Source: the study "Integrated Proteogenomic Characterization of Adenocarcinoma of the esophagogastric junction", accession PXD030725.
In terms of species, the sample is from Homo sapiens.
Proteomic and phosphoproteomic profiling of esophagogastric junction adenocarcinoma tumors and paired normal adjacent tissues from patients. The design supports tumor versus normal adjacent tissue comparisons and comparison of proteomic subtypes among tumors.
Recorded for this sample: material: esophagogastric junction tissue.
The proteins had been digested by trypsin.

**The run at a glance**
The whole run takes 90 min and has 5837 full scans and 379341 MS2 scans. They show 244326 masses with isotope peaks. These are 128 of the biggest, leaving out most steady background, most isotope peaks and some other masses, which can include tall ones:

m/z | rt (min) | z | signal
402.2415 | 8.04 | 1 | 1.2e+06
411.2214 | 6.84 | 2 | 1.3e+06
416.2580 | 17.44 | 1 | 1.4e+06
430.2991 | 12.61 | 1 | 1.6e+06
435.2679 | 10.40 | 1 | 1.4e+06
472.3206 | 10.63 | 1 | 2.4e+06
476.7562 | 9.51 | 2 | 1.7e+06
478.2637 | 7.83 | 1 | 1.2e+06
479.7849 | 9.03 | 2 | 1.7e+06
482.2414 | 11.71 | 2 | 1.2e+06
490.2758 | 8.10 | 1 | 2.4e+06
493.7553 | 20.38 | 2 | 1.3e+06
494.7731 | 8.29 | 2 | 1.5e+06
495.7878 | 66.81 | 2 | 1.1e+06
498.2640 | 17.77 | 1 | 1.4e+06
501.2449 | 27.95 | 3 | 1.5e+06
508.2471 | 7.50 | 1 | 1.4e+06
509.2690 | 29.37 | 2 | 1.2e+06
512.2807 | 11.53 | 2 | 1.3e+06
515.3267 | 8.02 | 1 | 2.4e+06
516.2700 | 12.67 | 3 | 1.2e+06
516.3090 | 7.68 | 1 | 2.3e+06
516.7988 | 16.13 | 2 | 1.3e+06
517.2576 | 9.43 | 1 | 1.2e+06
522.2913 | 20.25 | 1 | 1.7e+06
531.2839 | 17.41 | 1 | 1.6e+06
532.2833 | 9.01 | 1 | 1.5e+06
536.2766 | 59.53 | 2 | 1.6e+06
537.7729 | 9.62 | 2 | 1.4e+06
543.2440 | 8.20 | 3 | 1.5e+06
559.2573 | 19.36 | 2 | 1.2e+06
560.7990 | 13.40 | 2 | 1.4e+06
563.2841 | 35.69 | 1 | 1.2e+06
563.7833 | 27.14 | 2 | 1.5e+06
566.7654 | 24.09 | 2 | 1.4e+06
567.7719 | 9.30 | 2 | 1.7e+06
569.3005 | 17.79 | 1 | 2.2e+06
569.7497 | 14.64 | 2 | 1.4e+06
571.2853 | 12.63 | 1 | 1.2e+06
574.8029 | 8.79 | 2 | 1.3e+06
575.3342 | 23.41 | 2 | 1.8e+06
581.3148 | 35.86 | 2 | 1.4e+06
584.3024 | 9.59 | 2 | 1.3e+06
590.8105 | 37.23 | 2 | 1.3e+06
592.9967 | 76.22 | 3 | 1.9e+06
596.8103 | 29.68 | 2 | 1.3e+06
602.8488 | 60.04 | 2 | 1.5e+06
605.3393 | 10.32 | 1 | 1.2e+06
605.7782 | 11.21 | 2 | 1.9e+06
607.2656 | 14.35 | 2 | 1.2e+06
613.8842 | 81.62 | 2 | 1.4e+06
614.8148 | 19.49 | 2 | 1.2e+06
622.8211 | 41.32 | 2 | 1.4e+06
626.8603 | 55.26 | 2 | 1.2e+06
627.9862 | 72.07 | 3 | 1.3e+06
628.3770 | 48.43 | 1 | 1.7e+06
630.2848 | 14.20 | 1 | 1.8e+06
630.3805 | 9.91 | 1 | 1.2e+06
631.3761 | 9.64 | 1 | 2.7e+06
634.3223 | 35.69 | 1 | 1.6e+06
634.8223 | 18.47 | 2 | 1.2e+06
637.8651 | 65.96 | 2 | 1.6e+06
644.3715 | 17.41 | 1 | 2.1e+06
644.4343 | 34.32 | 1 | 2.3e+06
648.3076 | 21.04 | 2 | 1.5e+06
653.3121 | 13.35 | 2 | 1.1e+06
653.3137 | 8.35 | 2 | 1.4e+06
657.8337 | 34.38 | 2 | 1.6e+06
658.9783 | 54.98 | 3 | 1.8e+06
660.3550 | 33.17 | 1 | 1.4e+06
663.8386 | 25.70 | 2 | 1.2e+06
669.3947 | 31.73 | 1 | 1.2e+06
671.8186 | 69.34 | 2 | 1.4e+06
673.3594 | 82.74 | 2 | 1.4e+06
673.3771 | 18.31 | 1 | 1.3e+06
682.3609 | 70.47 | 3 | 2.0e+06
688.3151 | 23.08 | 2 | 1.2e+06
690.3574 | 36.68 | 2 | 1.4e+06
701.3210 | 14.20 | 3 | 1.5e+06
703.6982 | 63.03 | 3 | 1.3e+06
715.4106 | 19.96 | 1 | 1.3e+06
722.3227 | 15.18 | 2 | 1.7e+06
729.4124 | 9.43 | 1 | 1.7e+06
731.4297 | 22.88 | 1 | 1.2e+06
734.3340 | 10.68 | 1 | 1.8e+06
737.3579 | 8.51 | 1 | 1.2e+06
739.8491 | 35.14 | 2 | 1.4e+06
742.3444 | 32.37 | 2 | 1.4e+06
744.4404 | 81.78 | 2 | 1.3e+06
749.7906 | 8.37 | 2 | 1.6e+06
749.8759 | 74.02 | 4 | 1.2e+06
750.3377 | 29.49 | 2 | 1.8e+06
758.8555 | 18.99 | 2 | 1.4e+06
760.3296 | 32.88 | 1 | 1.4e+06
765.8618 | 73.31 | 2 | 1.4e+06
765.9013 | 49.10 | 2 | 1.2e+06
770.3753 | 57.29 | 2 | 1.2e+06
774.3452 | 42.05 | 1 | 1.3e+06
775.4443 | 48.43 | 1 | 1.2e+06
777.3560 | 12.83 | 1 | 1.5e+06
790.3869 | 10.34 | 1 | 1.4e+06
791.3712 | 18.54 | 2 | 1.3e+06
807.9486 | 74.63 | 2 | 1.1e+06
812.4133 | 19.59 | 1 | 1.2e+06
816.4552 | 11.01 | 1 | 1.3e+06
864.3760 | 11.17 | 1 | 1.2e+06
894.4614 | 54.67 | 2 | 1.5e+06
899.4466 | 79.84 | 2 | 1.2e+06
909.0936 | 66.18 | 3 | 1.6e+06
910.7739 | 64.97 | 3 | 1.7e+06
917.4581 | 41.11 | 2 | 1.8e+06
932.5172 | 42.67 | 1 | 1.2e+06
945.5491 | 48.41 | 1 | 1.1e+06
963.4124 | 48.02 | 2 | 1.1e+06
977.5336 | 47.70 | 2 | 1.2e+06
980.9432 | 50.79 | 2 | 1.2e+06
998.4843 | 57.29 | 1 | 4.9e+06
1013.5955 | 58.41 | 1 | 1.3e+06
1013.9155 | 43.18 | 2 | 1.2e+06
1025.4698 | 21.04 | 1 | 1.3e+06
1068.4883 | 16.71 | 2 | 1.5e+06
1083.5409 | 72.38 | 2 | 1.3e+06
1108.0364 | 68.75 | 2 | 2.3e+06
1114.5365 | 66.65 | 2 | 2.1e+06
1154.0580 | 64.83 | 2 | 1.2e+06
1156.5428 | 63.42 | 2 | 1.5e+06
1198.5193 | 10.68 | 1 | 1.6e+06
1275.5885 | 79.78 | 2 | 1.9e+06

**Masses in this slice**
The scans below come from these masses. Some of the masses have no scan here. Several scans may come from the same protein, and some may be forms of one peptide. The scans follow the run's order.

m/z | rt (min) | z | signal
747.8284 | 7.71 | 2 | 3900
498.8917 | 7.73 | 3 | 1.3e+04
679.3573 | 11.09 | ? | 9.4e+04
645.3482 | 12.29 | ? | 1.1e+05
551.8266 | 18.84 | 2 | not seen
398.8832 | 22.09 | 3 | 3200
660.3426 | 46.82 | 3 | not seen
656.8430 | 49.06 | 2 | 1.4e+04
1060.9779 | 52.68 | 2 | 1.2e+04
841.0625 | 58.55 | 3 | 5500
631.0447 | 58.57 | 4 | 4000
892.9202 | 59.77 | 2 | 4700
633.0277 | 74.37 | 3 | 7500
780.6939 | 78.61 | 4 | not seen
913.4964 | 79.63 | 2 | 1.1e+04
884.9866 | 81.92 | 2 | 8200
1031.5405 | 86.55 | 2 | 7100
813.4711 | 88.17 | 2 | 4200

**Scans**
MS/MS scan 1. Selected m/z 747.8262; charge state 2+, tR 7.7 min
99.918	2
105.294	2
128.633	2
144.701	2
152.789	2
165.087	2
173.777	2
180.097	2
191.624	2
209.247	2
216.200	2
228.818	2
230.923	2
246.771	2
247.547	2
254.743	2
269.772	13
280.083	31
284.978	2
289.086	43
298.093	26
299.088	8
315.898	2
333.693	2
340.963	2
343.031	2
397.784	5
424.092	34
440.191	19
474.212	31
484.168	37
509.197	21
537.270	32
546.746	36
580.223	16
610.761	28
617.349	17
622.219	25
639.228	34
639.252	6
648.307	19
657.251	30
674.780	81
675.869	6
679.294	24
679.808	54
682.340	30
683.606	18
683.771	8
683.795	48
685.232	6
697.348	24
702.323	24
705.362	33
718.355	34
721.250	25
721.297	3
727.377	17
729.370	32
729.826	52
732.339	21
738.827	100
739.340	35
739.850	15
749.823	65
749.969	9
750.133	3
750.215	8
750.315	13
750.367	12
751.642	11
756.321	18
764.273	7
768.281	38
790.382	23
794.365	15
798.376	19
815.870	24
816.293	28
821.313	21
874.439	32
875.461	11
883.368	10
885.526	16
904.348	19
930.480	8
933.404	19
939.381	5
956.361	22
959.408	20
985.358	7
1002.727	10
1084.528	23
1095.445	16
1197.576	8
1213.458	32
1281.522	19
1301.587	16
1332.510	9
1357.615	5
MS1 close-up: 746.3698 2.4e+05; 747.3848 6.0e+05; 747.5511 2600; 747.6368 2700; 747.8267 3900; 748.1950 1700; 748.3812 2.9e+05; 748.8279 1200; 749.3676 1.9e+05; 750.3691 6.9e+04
Fragment matches:
ion	m/z
y6	727.377
y7	874.439
y10	1197.576
y11	1357.615
y11^2+	679.294
b2	298.093
b4	484.168
b6	768.281
b11^2+	674.780
b2-H2O	280.083
precursor-H2O^2+	738.827
Match: HC(+57.02)ADHFLNSEHK
Confidence: high, 95%
Not ruled out: none found
Source protein: Serine/threonine-protein kinase mTOR (MTOR, P42345)

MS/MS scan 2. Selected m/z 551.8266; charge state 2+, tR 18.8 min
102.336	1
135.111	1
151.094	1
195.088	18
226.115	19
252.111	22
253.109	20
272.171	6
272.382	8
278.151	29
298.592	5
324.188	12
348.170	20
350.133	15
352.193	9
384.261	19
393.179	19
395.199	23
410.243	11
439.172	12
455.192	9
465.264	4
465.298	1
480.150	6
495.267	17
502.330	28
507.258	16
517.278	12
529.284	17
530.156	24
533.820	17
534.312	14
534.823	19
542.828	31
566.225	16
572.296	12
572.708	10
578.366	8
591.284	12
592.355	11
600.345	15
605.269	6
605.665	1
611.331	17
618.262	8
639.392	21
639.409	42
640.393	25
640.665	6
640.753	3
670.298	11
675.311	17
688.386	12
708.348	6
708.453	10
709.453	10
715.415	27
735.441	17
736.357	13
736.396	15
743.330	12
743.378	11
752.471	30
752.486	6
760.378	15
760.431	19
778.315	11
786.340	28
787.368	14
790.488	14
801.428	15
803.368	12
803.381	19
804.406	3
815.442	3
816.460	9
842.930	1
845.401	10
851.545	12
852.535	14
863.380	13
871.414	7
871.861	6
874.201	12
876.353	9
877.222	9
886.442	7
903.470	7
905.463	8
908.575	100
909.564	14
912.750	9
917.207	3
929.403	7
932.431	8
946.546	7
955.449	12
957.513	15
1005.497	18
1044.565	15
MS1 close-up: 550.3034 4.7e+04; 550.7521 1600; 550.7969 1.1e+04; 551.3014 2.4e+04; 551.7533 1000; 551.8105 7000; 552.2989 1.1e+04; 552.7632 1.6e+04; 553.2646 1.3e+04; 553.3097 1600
Fragment matches:
ion	m/z
y4	502.330
y5	639.392
y6	752.471
y7	851.545
y8	908.575
b2	195.088
b3	252.111
b8	815.442
y3-NH3	384.261
y6-NH3	735.441
precursor-H2O^2+	542.828
Match: GHGVLHTLIR
Confidence: very high, 99%
Not ruled out: none found
Source protein: DDB1- and CUL4-associated factor 11 (DCAF11, Q8TEB1)

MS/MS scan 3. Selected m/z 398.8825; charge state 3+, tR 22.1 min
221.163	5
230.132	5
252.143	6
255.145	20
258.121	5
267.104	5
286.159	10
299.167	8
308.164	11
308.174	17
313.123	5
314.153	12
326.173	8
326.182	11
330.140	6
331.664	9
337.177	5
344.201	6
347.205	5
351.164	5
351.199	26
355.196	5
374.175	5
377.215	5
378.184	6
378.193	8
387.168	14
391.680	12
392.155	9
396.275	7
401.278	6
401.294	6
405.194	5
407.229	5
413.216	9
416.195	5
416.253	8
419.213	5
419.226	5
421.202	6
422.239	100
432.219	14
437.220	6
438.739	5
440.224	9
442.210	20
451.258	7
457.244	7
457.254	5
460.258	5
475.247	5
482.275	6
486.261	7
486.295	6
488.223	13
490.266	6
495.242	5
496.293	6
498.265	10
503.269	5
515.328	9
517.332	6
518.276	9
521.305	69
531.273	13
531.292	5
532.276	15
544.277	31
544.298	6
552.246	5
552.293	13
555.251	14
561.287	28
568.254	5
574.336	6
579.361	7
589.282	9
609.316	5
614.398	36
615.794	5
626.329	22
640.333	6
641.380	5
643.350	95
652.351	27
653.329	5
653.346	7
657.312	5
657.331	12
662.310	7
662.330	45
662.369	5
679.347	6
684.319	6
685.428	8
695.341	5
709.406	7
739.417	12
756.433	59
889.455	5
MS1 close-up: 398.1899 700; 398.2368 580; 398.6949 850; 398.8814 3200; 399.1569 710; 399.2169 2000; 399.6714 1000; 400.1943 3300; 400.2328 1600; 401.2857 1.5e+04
Fragment matches:
ion	m/z
y4	457.254
y5	544.277
y6	643.350
y7	756.433
b5	552.293
b6^2+	326.182
y2-NH3	255.145
y4-NH3	440.224
y6-NH3	626.329
y7-NH3	739.417
y8-NH3^2+	438.739
b4-H2O	421.202
Match: MLGHLVSNAPR
Confidence: high, 90%
Not ruled out: none found
Source protein: Serine/threonine-protein kinase mTOR (MTOR, P42345)

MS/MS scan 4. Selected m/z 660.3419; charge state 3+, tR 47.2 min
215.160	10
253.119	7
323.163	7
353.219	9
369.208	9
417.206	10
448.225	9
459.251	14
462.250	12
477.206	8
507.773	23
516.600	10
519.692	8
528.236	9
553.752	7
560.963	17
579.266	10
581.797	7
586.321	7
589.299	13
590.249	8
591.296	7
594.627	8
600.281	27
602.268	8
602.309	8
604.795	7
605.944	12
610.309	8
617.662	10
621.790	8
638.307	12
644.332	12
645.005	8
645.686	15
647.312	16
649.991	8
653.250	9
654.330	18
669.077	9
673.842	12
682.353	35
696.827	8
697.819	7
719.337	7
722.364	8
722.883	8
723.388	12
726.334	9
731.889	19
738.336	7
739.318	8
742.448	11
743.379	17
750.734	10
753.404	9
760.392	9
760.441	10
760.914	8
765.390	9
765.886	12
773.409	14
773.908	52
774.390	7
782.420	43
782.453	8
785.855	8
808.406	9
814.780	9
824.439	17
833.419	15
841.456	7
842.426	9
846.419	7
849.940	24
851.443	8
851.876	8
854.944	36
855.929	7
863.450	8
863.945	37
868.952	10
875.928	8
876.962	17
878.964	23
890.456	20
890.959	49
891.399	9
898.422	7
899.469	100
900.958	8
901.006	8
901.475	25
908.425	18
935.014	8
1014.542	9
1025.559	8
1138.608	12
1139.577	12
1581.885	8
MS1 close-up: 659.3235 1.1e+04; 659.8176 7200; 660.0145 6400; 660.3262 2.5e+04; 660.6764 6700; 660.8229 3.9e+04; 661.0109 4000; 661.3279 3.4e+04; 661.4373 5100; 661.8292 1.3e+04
Fragment matches:
ion	m/z
y2	253.119
y13^2+	743.379
b5	591.296
b10	1138.608
b12^2+	682.353
b13^2+	731.889
b14^2+	782.420
b15^2+	863.945
b16^2+	899.469
y6-H2O	726.334
b4-NH3	477.206
b12-NH3^2+	673.842
b13-H2O^2+	722.883
b13-NH3^2+	723.388
b14-H2O^2+	773.409
b14-NH3^2+	773.908
b15-H2O^2+	854.944
b16-H2O^2+	890.456
b16-NH3^2+	890.959
precursor-H2O^3+	654.330
internal VHPQ	462.250
internal PQVTY	589.299
Match: QLDHPLPTVHPQVTYAY
Confidence: very high, 98%
Not ruled out: none found
Source protein: Serine/threonine-protein kinase mTOR (MTOR, P42345)

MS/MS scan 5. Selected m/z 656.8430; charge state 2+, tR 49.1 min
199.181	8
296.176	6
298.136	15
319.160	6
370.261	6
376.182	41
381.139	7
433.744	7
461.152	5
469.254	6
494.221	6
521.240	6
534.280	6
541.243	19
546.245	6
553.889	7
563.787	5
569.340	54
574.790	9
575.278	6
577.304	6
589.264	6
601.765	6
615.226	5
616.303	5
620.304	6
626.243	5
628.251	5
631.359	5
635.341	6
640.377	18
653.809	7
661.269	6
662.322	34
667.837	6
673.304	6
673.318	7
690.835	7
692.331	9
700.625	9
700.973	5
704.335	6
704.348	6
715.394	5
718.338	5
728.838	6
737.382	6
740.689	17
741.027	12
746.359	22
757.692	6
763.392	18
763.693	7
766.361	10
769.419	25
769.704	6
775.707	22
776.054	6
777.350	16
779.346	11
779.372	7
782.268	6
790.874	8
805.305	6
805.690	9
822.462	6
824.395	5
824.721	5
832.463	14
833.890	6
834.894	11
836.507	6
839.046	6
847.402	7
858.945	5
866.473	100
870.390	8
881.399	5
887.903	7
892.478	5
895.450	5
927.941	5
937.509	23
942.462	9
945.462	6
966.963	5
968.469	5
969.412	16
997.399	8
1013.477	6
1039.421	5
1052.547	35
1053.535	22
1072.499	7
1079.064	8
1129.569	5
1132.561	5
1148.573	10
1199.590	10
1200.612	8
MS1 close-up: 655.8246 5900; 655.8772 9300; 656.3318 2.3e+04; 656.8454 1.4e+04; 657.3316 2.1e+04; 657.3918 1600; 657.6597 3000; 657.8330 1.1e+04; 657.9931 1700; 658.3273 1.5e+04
Fragment matches:
ion	m/z
y5	569.340
y6	640.377
y7	769.419
y8	866.473
y8^2+	433.744
y9	937.509
y9^2+	469.254
b3	376.182
b6	673.318
Match: LFDAPEAPLPSR
Confidence: very high, 99%
Not ruled out: none found
Source protein: Serine/threonine-protein kinase mTOR (MTOR, P42345)

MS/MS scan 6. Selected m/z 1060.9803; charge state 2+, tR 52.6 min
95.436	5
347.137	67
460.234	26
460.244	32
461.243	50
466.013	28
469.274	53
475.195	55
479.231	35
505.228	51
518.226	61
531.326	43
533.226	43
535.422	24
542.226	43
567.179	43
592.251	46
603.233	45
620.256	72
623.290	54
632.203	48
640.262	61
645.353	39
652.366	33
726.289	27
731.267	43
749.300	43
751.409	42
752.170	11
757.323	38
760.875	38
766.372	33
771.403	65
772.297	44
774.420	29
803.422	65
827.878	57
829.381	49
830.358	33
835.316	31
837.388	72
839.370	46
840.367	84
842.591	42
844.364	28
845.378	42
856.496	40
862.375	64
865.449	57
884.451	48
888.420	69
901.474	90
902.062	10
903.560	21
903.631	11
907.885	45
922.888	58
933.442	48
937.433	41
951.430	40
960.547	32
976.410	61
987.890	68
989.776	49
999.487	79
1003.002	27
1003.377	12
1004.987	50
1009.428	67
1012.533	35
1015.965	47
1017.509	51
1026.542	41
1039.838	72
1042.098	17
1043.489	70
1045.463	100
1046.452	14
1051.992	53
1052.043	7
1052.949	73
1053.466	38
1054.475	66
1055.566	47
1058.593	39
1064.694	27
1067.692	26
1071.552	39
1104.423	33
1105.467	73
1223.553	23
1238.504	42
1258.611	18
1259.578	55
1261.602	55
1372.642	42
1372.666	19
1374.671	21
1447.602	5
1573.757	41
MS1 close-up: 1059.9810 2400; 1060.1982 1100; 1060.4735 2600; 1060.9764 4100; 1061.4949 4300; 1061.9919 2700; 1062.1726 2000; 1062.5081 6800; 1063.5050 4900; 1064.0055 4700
Fragment matches:
ion	m/z
y5	645.353
y7	901.474
y10	1259.578
y11	1372.666
b3	347.137
b4	533.226
b5	620.256
b6	749.300
b7	862.375
b8	976.410
b9	1105.467
y7-NH3	884.451
y8-NH3	999.487
b6-H2O	731.267
b7-H2O	844.364
a5	592.251
precursor-H2O^2+	1051.992
Match: VSC(+57.02)WSELNEDQQDELIR
Confidence: very high, 99%
Not ruled out: none found
Source protein: Serine/threonine-protein kinase mTOR (MTOR, P42345)

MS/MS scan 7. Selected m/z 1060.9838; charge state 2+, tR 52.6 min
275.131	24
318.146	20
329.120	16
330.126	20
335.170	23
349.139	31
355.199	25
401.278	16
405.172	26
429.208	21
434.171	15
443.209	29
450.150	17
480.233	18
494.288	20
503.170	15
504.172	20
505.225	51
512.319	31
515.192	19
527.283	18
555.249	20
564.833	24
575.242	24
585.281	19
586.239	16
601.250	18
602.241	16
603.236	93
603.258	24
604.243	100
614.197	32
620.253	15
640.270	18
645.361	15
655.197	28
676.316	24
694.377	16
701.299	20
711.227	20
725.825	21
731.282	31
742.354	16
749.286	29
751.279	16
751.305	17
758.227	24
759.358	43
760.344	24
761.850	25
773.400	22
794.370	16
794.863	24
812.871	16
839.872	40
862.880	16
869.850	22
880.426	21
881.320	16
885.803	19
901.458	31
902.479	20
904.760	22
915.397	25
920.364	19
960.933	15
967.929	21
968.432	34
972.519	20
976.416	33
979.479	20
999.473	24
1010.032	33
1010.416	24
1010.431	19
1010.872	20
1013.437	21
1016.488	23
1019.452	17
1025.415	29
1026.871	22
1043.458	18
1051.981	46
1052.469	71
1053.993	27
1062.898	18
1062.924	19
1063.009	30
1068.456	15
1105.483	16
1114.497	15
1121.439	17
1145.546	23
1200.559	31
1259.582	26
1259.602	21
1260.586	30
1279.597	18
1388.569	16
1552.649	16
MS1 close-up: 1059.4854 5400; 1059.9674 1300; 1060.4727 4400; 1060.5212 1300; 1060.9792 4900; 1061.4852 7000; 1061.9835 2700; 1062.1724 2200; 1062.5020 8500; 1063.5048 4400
Same precursor as scan 6 and at about the same time. The peaks in common include scan 6's b5, b6, b8, b9, y5, y7 and y10.
Fragment matches:
ion	m/z
y5	645.361
y7	901.458
y8	1016.488
y9	1145.546
y10	1259.582
y13^2+	794.863
y15^2+	967.929
b5	620.253
b6	749.286
b8	976.416
b9	1105.483
y4-H2O	512.319
y8-NH3	999.473
y12-H2O^2+	742.354
b5-H2O	602.241
b6-H2O	731.282
precursor-H2O^2+	1051.981
precursor-NH3^2+	1052.469
y15^2+ iso1	968.432
y10 iso1	1260.586
Match: VSC(+57.02)WSELNEDQQDELIR
Confidence: very high, 99%
Not ruled out: none found
Source protein: Serine/threonine-protein kinase mTOR (MTOR, P42345)

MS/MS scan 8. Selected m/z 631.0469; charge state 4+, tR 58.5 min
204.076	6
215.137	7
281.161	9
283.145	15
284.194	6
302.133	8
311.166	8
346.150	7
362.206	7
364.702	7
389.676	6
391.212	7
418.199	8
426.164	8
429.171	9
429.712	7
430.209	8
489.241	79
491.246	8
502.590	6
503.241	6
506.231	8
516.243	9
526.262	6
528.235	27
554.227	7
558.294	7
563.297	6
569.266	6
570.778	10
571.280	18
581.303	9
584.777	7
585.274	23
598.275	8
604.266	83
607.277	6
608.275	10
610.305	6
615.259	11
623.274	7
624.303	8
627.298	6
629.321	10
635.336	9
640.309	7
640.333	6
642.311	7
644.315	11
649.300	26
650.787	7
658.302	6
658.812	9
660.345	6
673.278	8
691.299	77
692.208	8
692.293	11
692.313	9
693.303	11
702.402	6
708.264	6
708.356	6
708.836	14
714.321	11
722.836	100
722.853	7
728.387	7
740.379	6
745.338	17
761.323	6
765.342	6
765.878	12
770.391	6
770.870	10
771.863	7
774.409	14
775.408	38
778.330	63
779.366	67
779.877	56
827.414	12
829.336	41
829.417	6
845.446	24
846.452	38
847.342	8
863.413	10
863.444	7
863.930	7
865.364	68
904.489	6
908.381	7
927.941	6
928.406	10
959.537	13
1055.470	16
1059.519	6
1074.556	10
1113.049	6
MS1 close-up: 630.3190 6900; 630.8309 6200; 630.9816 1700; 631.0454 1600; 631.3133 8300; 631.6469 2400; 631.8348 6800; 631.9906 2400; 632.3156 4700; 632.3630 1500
Fragment matches:
ion	m/z
y3	418.199
y4	489.241
y5	604.266
y6	691.299
y6^2+	346.150
y7	778.330
y7^2+	389.676
y8	865.364
y16^2+	927.941
b3	426.164
b4	554.227
b8	1055.470
b8^2+	528.235
b9^2+	584.777
b10^2+	658.302
b11^2+	722.836
b12^2+	779.366
y6-H2O	673.278
y8-H2O	847.342
y10-H2O	1059.519
b5-H2O	649.300
b11-NH3^2+	714.321
b12-NH3^2+	770.870
b14-H2O^2+	863.413
b14-NH3^2+	863.930
a2	283.145
Match: FYDQLNHHIFELVSSSDANER
Confidence: very high, 99%
Not ruled out: none found
Source protein: Serine/threonine-protein kinase mTOR (MTOR, P42345)

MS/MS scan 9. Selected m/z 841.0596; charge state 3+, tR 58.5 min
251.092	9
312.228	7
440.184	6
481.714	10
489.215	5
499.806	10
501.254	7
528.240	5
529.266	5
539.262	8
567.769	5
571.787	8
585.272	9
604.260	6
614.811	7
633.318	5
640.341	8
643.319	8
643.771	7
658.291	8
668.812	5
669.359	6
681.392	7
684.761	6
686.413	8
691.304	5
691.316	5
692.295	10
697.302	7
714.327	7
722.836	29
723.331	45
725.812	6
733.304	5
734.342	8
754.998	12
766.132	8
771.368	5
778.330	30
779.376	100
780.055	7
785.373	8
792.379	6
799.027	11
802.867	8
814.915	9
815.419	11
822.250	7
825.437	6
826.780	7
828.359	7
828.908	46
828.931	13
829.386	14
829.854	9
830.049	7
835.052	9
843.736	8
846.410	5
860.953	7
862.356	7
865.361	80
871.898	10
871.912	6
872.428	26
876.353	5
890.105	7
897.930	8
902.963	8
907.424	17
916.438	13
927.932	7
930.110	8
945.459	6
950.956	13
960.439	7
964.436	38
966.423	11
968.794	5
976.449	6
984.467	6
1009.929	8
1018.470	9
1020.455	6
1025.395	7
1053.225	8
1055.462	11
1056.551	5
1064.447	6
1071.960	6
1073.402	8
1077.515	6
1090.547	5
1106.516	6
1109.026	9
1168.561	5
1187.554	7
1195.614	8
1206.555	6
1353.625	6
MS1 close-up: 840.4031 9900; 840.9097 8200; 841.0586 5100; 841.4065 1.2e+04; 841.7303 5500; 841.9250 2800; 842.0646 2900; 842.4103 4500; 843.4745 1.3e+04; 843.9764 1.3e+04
Same neutral mass as scan 8, in a different charge state and at about the same time. The peaks in common include that scan's b8^2+, b11^2+, b12^2+, y5, y6, y7, y8 and y16^2+.
Fragment matches:
ion	m/z
y5	604.260
y6	691.304
y7	778.330
y8	865.361
y9	964.436
y10	1077.515
y10^2+	539.262
y11	1206.555
y12	1353.625
y16^2+	927.932
y17^2+	984.467
y20^2+	1187.554
b8	1055.462
b8^2+	528.240
b9	1168.561
b11^2+	722.836
b12^2+	779.376
b13^2+	828.908
b14^2+	872.428
y12-NH3^2+	668.812
b11-NH3^2+	714.327
b15-NH3^2+	907.424
b16-NH3^2+	950.956
precursor-H2O^3+	835.052
b11^2+ iso1	723.331
Match: FYDQLNHHIFELVSSSDANER
Confidence: very high, 99%
Not ruled out: none found
Source protein: Serine/threonine-protein kinase mTOR (MTOR, P42345)

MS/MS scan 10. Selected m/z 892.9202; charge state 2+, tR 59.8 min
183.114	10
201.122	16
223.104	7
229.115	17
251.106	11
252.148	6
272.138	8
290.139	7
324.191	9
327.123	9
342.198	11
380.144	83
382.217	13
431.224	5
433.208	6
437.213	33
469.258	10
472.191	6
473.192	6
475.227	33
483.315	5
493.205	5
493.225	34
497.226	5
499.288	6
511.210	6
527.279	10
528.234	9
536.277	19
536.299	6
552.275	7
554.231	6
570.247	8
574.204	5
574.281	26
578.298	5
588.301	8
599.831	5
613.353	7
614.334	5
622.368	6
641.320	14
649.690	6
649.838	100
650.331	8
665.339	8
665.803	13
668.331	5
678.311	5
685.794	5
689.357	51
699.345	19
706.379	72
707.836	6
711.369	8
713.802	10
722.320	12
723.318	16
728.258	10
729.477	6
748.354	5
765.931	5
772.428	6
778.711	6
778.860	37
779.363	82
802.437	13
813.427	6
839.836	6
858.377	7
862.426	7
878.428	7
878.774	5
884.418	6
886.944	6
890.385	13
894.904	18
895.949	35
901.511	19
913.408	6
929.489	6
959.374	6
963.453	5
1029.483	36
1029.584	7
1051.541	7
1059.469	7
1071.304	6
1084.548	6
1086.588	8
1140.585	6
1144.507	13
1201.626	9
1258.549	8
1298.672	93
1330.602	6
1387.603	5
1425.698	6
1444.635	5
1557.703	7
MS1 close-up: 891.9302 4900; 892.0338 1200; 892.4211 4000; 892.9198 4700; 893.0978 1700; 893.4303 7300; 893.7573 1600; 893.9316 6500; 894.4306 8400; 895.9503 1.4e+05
Fragment matches:
ion	m/z
y3	437.213
y4	536.277
y5	699.345
y8	1029.483
y9	1144.507
y10	1258.549
y13^2+	722.320
y14^2+	778.860
b2	229.115
b3	342.198
b6	527.279
b7	641.320
y2-H2O	272.138
y13-NH3^2+	713.802
b3-H2O	324.191
b13-H2O	1330.602
a2	201.122
a6	499.288
precursor-NH3^2+	884.418
Match: EVLGGANDGC(+57.02)LYVFDR
Confidence: very high, 99%
Not ruled out: none found
Source protein: DDB1- and CUL4-associated factor 11 (DCAF11, Q8TEB1)

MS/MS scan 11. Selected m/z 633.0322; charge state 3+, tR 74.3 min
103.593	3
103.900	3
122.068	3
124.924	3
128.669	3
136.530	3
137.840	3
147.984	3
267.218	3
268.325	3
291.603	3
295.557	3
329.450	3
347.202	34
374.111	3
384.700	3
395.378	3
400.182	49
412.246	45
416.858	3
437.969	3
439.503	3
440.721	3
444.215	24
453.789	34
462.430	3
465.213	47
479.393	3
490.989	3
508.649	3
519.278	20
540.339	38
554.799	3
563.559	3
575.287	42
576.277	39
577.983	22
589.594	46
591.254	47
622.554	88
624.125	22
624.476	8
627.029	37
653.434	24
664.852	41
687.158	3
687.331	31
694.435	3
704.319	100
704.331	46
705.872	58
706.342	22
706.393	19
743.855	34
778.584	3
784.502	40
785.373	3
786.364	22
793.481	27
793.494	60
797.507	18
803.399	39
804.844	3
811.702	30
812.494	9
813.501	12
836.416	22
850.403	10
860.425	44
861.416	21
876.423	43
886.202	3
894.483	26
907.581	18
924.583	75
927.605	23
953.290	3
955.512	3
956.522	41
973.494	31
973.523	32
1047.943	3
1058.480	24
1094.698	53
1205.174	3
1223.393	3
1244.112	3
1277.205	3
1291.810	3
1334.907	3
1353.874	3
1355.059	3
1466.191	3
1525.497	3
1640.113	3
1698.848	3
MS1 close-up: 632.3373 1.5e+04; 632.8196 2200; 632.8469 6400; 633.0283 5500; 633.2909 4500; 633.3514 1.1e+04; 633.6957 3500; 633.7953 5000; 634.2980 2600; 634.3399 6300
Fragment matches:
ion	m/z
y3	347.202
y6	575.287
y7	704.331
y8	803.399
y9	860.425
y10	973.494
b7	653.434
b10	924.583
b12	1094.698
y4-NH3	444.215
y8-NH3	786.364
y10-H2O	955.512
y15-NH3^2+	706.393
b9-H2O	793.494
b10-H2O^2+	453.789
precursor-H2O^3+	627.029
Match: KGGILAIASLIGVEGGNATR
Confidence: high, 90%
Not ruled out: none found
Source protein: Serine/threonine-protein kinase mTOR (MTOR, P42345)

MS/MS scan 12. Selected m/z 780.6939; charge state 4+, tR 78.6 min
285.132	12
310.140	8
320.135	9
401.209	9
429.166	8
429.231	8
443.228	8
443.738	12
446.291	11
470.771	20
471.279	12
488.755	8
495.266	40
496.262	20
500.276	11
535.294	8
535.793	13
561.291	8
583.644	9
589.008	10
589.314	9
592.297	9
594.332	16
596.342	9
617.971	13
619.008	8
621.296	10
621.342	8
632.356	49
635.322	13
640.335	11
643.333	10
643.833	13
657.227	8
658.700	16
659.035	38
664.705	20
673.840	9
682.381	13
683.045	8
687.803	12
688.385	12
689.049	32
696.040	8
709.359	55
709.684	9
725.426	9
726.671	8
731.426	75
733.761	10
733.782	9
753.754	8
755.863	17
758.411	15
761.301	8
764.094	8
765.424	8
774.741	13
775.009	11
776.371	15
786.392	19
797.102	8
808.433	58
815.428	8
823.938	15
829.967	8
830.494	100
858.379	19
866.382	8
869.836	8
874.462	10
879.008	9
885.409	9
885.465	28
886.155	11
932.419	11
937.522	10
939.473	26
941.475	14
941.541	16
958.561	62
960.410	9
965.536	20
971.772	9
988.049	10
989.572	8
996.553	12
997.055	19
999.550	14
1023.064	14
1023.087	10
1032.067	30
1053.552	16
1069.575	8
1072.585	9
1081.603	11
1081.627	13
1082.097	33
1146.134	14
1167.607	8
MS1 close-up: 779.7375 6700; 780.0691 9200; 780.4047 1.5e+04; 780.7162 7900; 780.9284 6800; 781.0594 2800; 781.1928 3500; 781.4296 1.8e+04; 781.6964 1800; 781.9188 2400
Fragment matches:
ion	m/z
y4	446.291
y6	632.356
y7	731.426
y8	830.494
y9	958.561
y20^2+	1023.064
y20^3+	682.381
b19^2+	996.553
b19^3+	664.705
b20^2+	1032.067
b20^3+	688.385
b21^2+	1081.603
b22^3+	764.094
b23^3+	797.102
y9-NH3	941.541
y9-H2O^2+	470.771
b18-NH3^2+	937.522
b19-NH3^2+	988.049
b21-H2O^2+	1072.585
b19^2+ iso1	997.055
Match: LLTPSIHLISGHAHVVSQTAVQVVADVLSK
Confidence: high, 90%
Not ruled out: none found
Source protein: Serine/threonine-protein kinase mTOR (MTOR, P42345)
Apparently also in the isolation window: FHSVPAFVLATDLMVDVPGHGK, charge 3, m/z 779.74; its peaks: b2 285.132, y5 495.266, y6 594.332, y7 709.359, b7 786.392, y8 808.433, b8 885.465, y9 939.473, b10 1069.575

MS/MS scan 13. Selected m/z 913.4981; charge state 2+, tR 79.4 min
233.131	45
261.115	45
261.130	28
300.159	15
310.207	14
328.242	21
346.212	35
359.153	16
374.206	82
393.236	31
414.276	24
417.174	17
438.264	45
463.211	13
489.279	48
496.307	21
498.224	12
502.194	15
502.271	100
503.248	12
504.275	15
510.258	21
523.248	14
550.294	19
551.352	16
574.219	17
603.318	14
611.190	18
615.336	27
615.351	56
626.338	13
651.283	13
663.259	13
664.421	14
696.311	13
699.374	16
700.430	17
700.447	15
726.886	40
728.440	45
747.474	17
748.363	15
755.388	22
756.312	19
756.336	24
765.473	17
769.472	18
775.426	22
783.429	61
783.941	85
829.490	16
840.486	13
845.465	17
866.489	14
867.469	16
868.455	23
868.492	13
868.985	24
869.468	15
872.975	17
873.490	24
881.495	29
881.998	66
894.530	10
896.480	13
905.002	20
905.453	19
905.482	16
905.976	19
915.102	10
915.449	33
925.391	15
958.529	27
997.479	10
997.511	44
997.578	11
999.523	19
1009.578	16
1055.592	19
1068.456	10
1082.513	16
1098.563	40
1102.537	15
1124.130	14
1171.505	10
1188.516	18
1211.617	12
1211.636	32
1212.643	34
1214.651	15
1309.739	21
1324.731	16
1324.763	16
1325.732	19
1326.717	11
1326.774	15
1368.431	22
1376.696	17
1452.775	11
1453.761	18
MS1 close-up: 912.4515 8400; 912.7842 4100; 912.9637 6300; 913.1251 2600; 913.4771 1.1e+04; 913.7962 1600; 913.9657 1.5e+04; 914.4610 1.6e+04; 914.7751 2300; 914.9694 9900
Fragment matches:
ion	m/z
y5	489.279
y6	626.338
y7	755.388
y8	868.455
y9	997.511
y10	1098.563
y11	1211.636
y12	1324.731
y13	1452.775
y13^2+	726.886
y14^2+	783.429
b2	261.130
b3	374.206
b4	502.271
b5	615.351
b6	728.440
b7	829.490
b8	958.529
b5-CH4SO	551.352
b8-CH4SO	894.530
a2	233.131
a3	346.212
a6	700.447
precursor-CH4SO^2+	881.495
y11 iso1	1212.643
y12 iso1	1325.732
Match: M(+15.99)LIQILTELEHSGIGR
Confidence: very high, 99%
Not ruled out: none found
Source protein: Serine/threonine-protein kinase mTOR (MTOR, P42345)

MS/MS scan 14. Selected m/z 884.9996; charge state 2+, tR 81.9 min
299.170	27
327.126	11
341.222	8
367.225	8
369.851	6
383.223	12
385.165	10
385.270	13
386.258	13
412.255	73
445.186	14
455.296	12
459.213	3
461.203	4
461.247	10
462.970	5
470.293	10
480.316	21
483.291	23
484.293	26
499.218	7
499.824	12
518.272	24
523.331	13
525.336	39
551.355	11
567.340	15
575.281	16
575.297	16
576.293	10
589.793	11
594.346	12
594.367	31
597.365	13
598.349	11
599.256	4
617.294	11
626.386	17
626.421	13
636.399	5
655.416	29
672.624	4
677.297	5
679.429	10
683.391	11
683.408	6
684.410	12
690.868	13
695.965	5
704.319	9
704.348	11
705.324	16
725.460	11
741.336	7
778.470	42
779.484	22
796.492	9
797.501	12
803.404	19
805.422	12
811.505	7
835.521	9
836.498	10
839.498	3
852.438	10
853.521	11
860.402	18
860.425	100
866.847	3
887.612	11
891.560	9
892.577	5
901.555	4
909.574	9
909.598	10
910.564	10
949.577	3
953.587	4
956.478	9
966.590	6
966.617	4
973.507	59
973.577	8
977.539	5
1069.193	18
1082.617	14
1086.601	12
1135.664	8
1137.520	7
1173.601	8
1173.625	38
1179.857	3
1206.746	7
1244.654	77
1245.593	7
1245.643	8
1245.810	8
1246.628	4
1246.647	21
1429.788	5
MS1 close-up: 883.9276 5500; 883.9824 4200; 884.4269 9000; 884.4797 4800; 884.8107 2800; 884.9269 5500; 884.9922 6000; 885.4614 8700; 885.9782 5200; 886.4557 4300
Compared with scan 11, this peptide measures about 128.09 Da lighter. Recurring here: that scan's y6, y7, y8, y9 and y10. Shifted by that mass: scan 11's b7 to 525.336 (b6 here), b10 to 796.492 (b9 here), b12 to 966.590 (b11 here).
Fragment matches:
ion	m/z
y4	461.247
y5	518.272
y6	575.297
y7	704.319
y8	803.404
y9	860.425
y10	973.507
y11	1086.601
y12	1173.625
y13	1244.654
b4	341.222
b5	412.255
b6	525.336
b8	683.408
b9	796.492
b10	909.574
b11	966.590
y10-NH3	956.478
b9-H2O	778.470
b10-H2O	891.560
a8	655.416
Match: GGILAIASLIGVEGGNATR
Confidence: very high, 99%
Not ruled out: none found
Source protein: Serine/threonine-protein kinase mTOR (MTOR, P42345)

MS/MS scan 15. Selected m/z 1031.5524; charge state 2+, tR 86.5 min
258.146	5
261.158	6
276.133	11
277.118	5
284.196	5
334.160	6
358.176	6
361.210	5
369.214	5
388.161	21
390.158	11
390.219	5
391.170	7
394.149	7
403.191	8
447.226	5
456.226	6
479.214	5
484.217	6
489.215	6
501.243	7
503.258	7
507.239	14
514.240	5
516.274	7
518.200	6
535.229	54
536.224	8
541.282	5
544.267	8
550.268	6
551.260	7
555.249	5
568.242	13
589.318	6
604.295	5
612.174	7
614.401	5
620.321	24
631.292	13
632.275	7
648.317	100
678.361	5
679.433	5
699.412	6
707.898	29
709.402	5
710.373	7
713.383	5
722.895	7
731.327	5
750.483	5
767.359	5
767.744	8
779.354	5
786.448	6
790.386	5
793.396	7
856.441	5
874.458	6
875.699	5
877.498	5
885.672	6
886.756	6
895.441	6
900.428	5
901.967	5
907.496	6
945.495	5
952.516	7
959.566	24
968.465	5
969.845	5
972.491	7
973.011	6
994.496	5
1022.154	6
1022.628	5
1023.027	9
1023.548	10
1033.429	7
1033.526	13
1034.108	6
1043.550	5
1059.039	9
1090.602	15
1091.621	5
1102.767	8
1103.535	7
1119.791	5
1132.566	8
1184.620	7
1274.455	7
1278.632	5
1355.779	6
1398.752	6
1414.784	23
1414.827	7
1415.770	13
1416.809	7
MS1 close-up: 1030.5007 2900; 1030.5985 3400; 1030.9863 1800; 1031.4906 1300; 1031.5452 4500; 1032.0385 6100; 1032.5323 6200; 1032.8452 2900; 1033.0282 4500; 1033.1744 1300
Fragment matches:
ion	m/z
y5	614.401
y8	959.566
y9	1090.602
y12	1414.784
y12^2+	707.898
b3	388.161
b4	535.229
b5	648.317
b8	972.491
b9	1103.535
b4-NH3	518.200
b5-NH3	631.292
a4	507.239
a5	620.321
precursor-NH3^2+	1023.027
internal PQVM	456.226
Match: C(+57.02)VQFLPQVMPTFLNVIR
Confidence: high, 90%
Not ruled out: none found
Source protein: Serine/threonine-protein kinase mTOR (MTOR, P42345)

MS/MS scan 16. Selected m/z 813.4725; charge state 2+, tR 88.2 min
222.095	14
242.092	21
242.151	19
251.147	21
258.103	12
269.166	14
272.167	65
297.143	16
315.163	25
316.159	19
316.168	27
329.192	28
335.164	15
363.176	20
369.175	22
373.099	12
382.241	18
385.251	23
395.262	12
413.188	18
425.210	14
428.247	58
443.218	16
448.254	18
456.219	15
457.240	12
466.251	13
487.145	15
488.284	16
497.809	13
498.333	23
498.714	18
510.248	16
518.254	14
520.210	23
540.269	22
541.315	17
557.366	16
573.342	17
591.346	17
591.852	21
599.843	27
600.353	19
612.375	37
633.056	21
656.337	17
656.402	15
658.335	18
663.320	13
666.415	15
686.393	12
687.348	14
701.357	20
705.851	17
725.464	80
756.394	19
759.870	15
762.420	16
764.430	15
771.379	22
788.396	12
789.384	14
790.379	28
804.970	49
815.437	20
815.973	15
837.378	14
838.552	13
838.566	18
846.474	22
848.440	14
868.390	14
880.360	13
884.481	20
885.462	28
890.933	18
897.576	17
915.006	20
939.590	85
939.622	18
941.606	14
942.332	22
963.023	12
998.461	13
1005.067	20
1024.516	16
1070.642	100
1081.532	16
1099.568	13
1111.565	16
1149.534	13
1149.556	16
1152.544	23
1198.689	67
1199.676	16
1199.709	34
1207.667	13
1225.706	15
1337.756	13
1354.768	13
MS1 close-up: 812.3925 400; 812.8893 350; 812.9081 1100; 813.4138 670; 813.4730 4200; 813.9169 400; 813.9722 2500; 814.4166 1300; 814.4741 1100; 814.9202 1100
Fragment matches:
ion	m/z
y2	272.167
y3	385.251
y4	498.333
y5	612.375
y6	725.464
y7	838.552
y8	939.590
y9	1070.642
y10	1198.689
y10^2+	599.843
y11^2+	656.402
b3	315.163
b4	428.247
b6	687.348
b7	788.396
b12	1354.768
y10-NH3^2+	591.346
b7-NH3	771.379
b10-NH3	1111.565
b12-NH3	1337.756
precursor-NH3^2+	804.970
y10-NH3^2+ iso1	591.852
Match: NSLIQMTILNLLPR
Confidence: very high, 99%
Not ruled out: none found
Source protein: Serine/threonine-protein kinase mTOR (MTOR, P42345)

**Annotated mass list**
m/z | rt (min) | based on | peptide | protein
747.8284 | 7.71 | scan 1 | HC(+57.02)ADHFLNSEHK | MTOR
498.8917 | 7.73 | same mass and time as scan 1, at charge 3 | HC(+57.02)ADHFLNSEHK | MTOR
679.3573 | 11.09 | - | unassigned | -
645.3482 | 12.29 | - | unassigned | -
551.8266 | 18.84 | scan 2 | GHGVLHTLIR | DCAF11
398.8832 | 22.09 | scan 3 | MLGHLVSNAPR | MTOR
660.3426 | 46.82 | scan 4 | QLDHPLPTVHPQVTYAY | MTOR
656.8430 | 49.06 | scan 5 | LFDAPEAPLPSR | MTOR
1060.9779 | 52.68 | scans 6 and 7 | VSC(+57.02)WSELNEDQQDELIR | MTOR
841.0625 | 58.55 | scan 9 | FYDQLNHHIFELVSSSDANER | MTOR
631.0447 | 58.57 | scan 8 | FYDQLNHHIFELVSSSDANER | MTOR
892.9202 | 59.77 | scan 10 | EVLGGANDGC(+57.02)LYVFDR | DCAF11
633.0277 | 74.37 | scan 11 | KGGILAIASLIGVEGGNATR | MTOR
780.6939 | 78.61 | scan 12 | LLTPSIHLISGHAHVVSQTAVQVVADVLSK | MTOR
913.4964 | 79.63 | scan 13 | M(+15.99)LIQILTELEHSGIGR | MTOR
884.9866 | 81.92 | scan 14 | GGILAIASLIGVEGGNATR | MTOR
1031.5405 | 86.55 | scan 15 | C(+57.02)VQFLPQVMPTFLNVIR | MTOR
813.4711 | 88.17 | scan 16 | NSLIQMTILNLLPR | MTOR

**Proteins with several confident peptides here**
- Scans 1, 3, 4, 5, 6, 7, 8, 9, 11, 12, 13, 14, 15 and 16: 12 peptides of Serine/threonine-protein kinase mTOR (MTOR, P42345). These scans cover residues 63-103, 385-398, 605-616, 629-658, 733-748, 756-766, 986-1002, 1121-1132, 1323-1339 and 1684-1700 of its 2549 residues.
- Scans 2 and 10: 2 peptides of DDB1- and CUL4-associated factor 11 (DCAF11, Q8TEB1). These scans cover residues 279-294 and 433-442 of its 546 residues.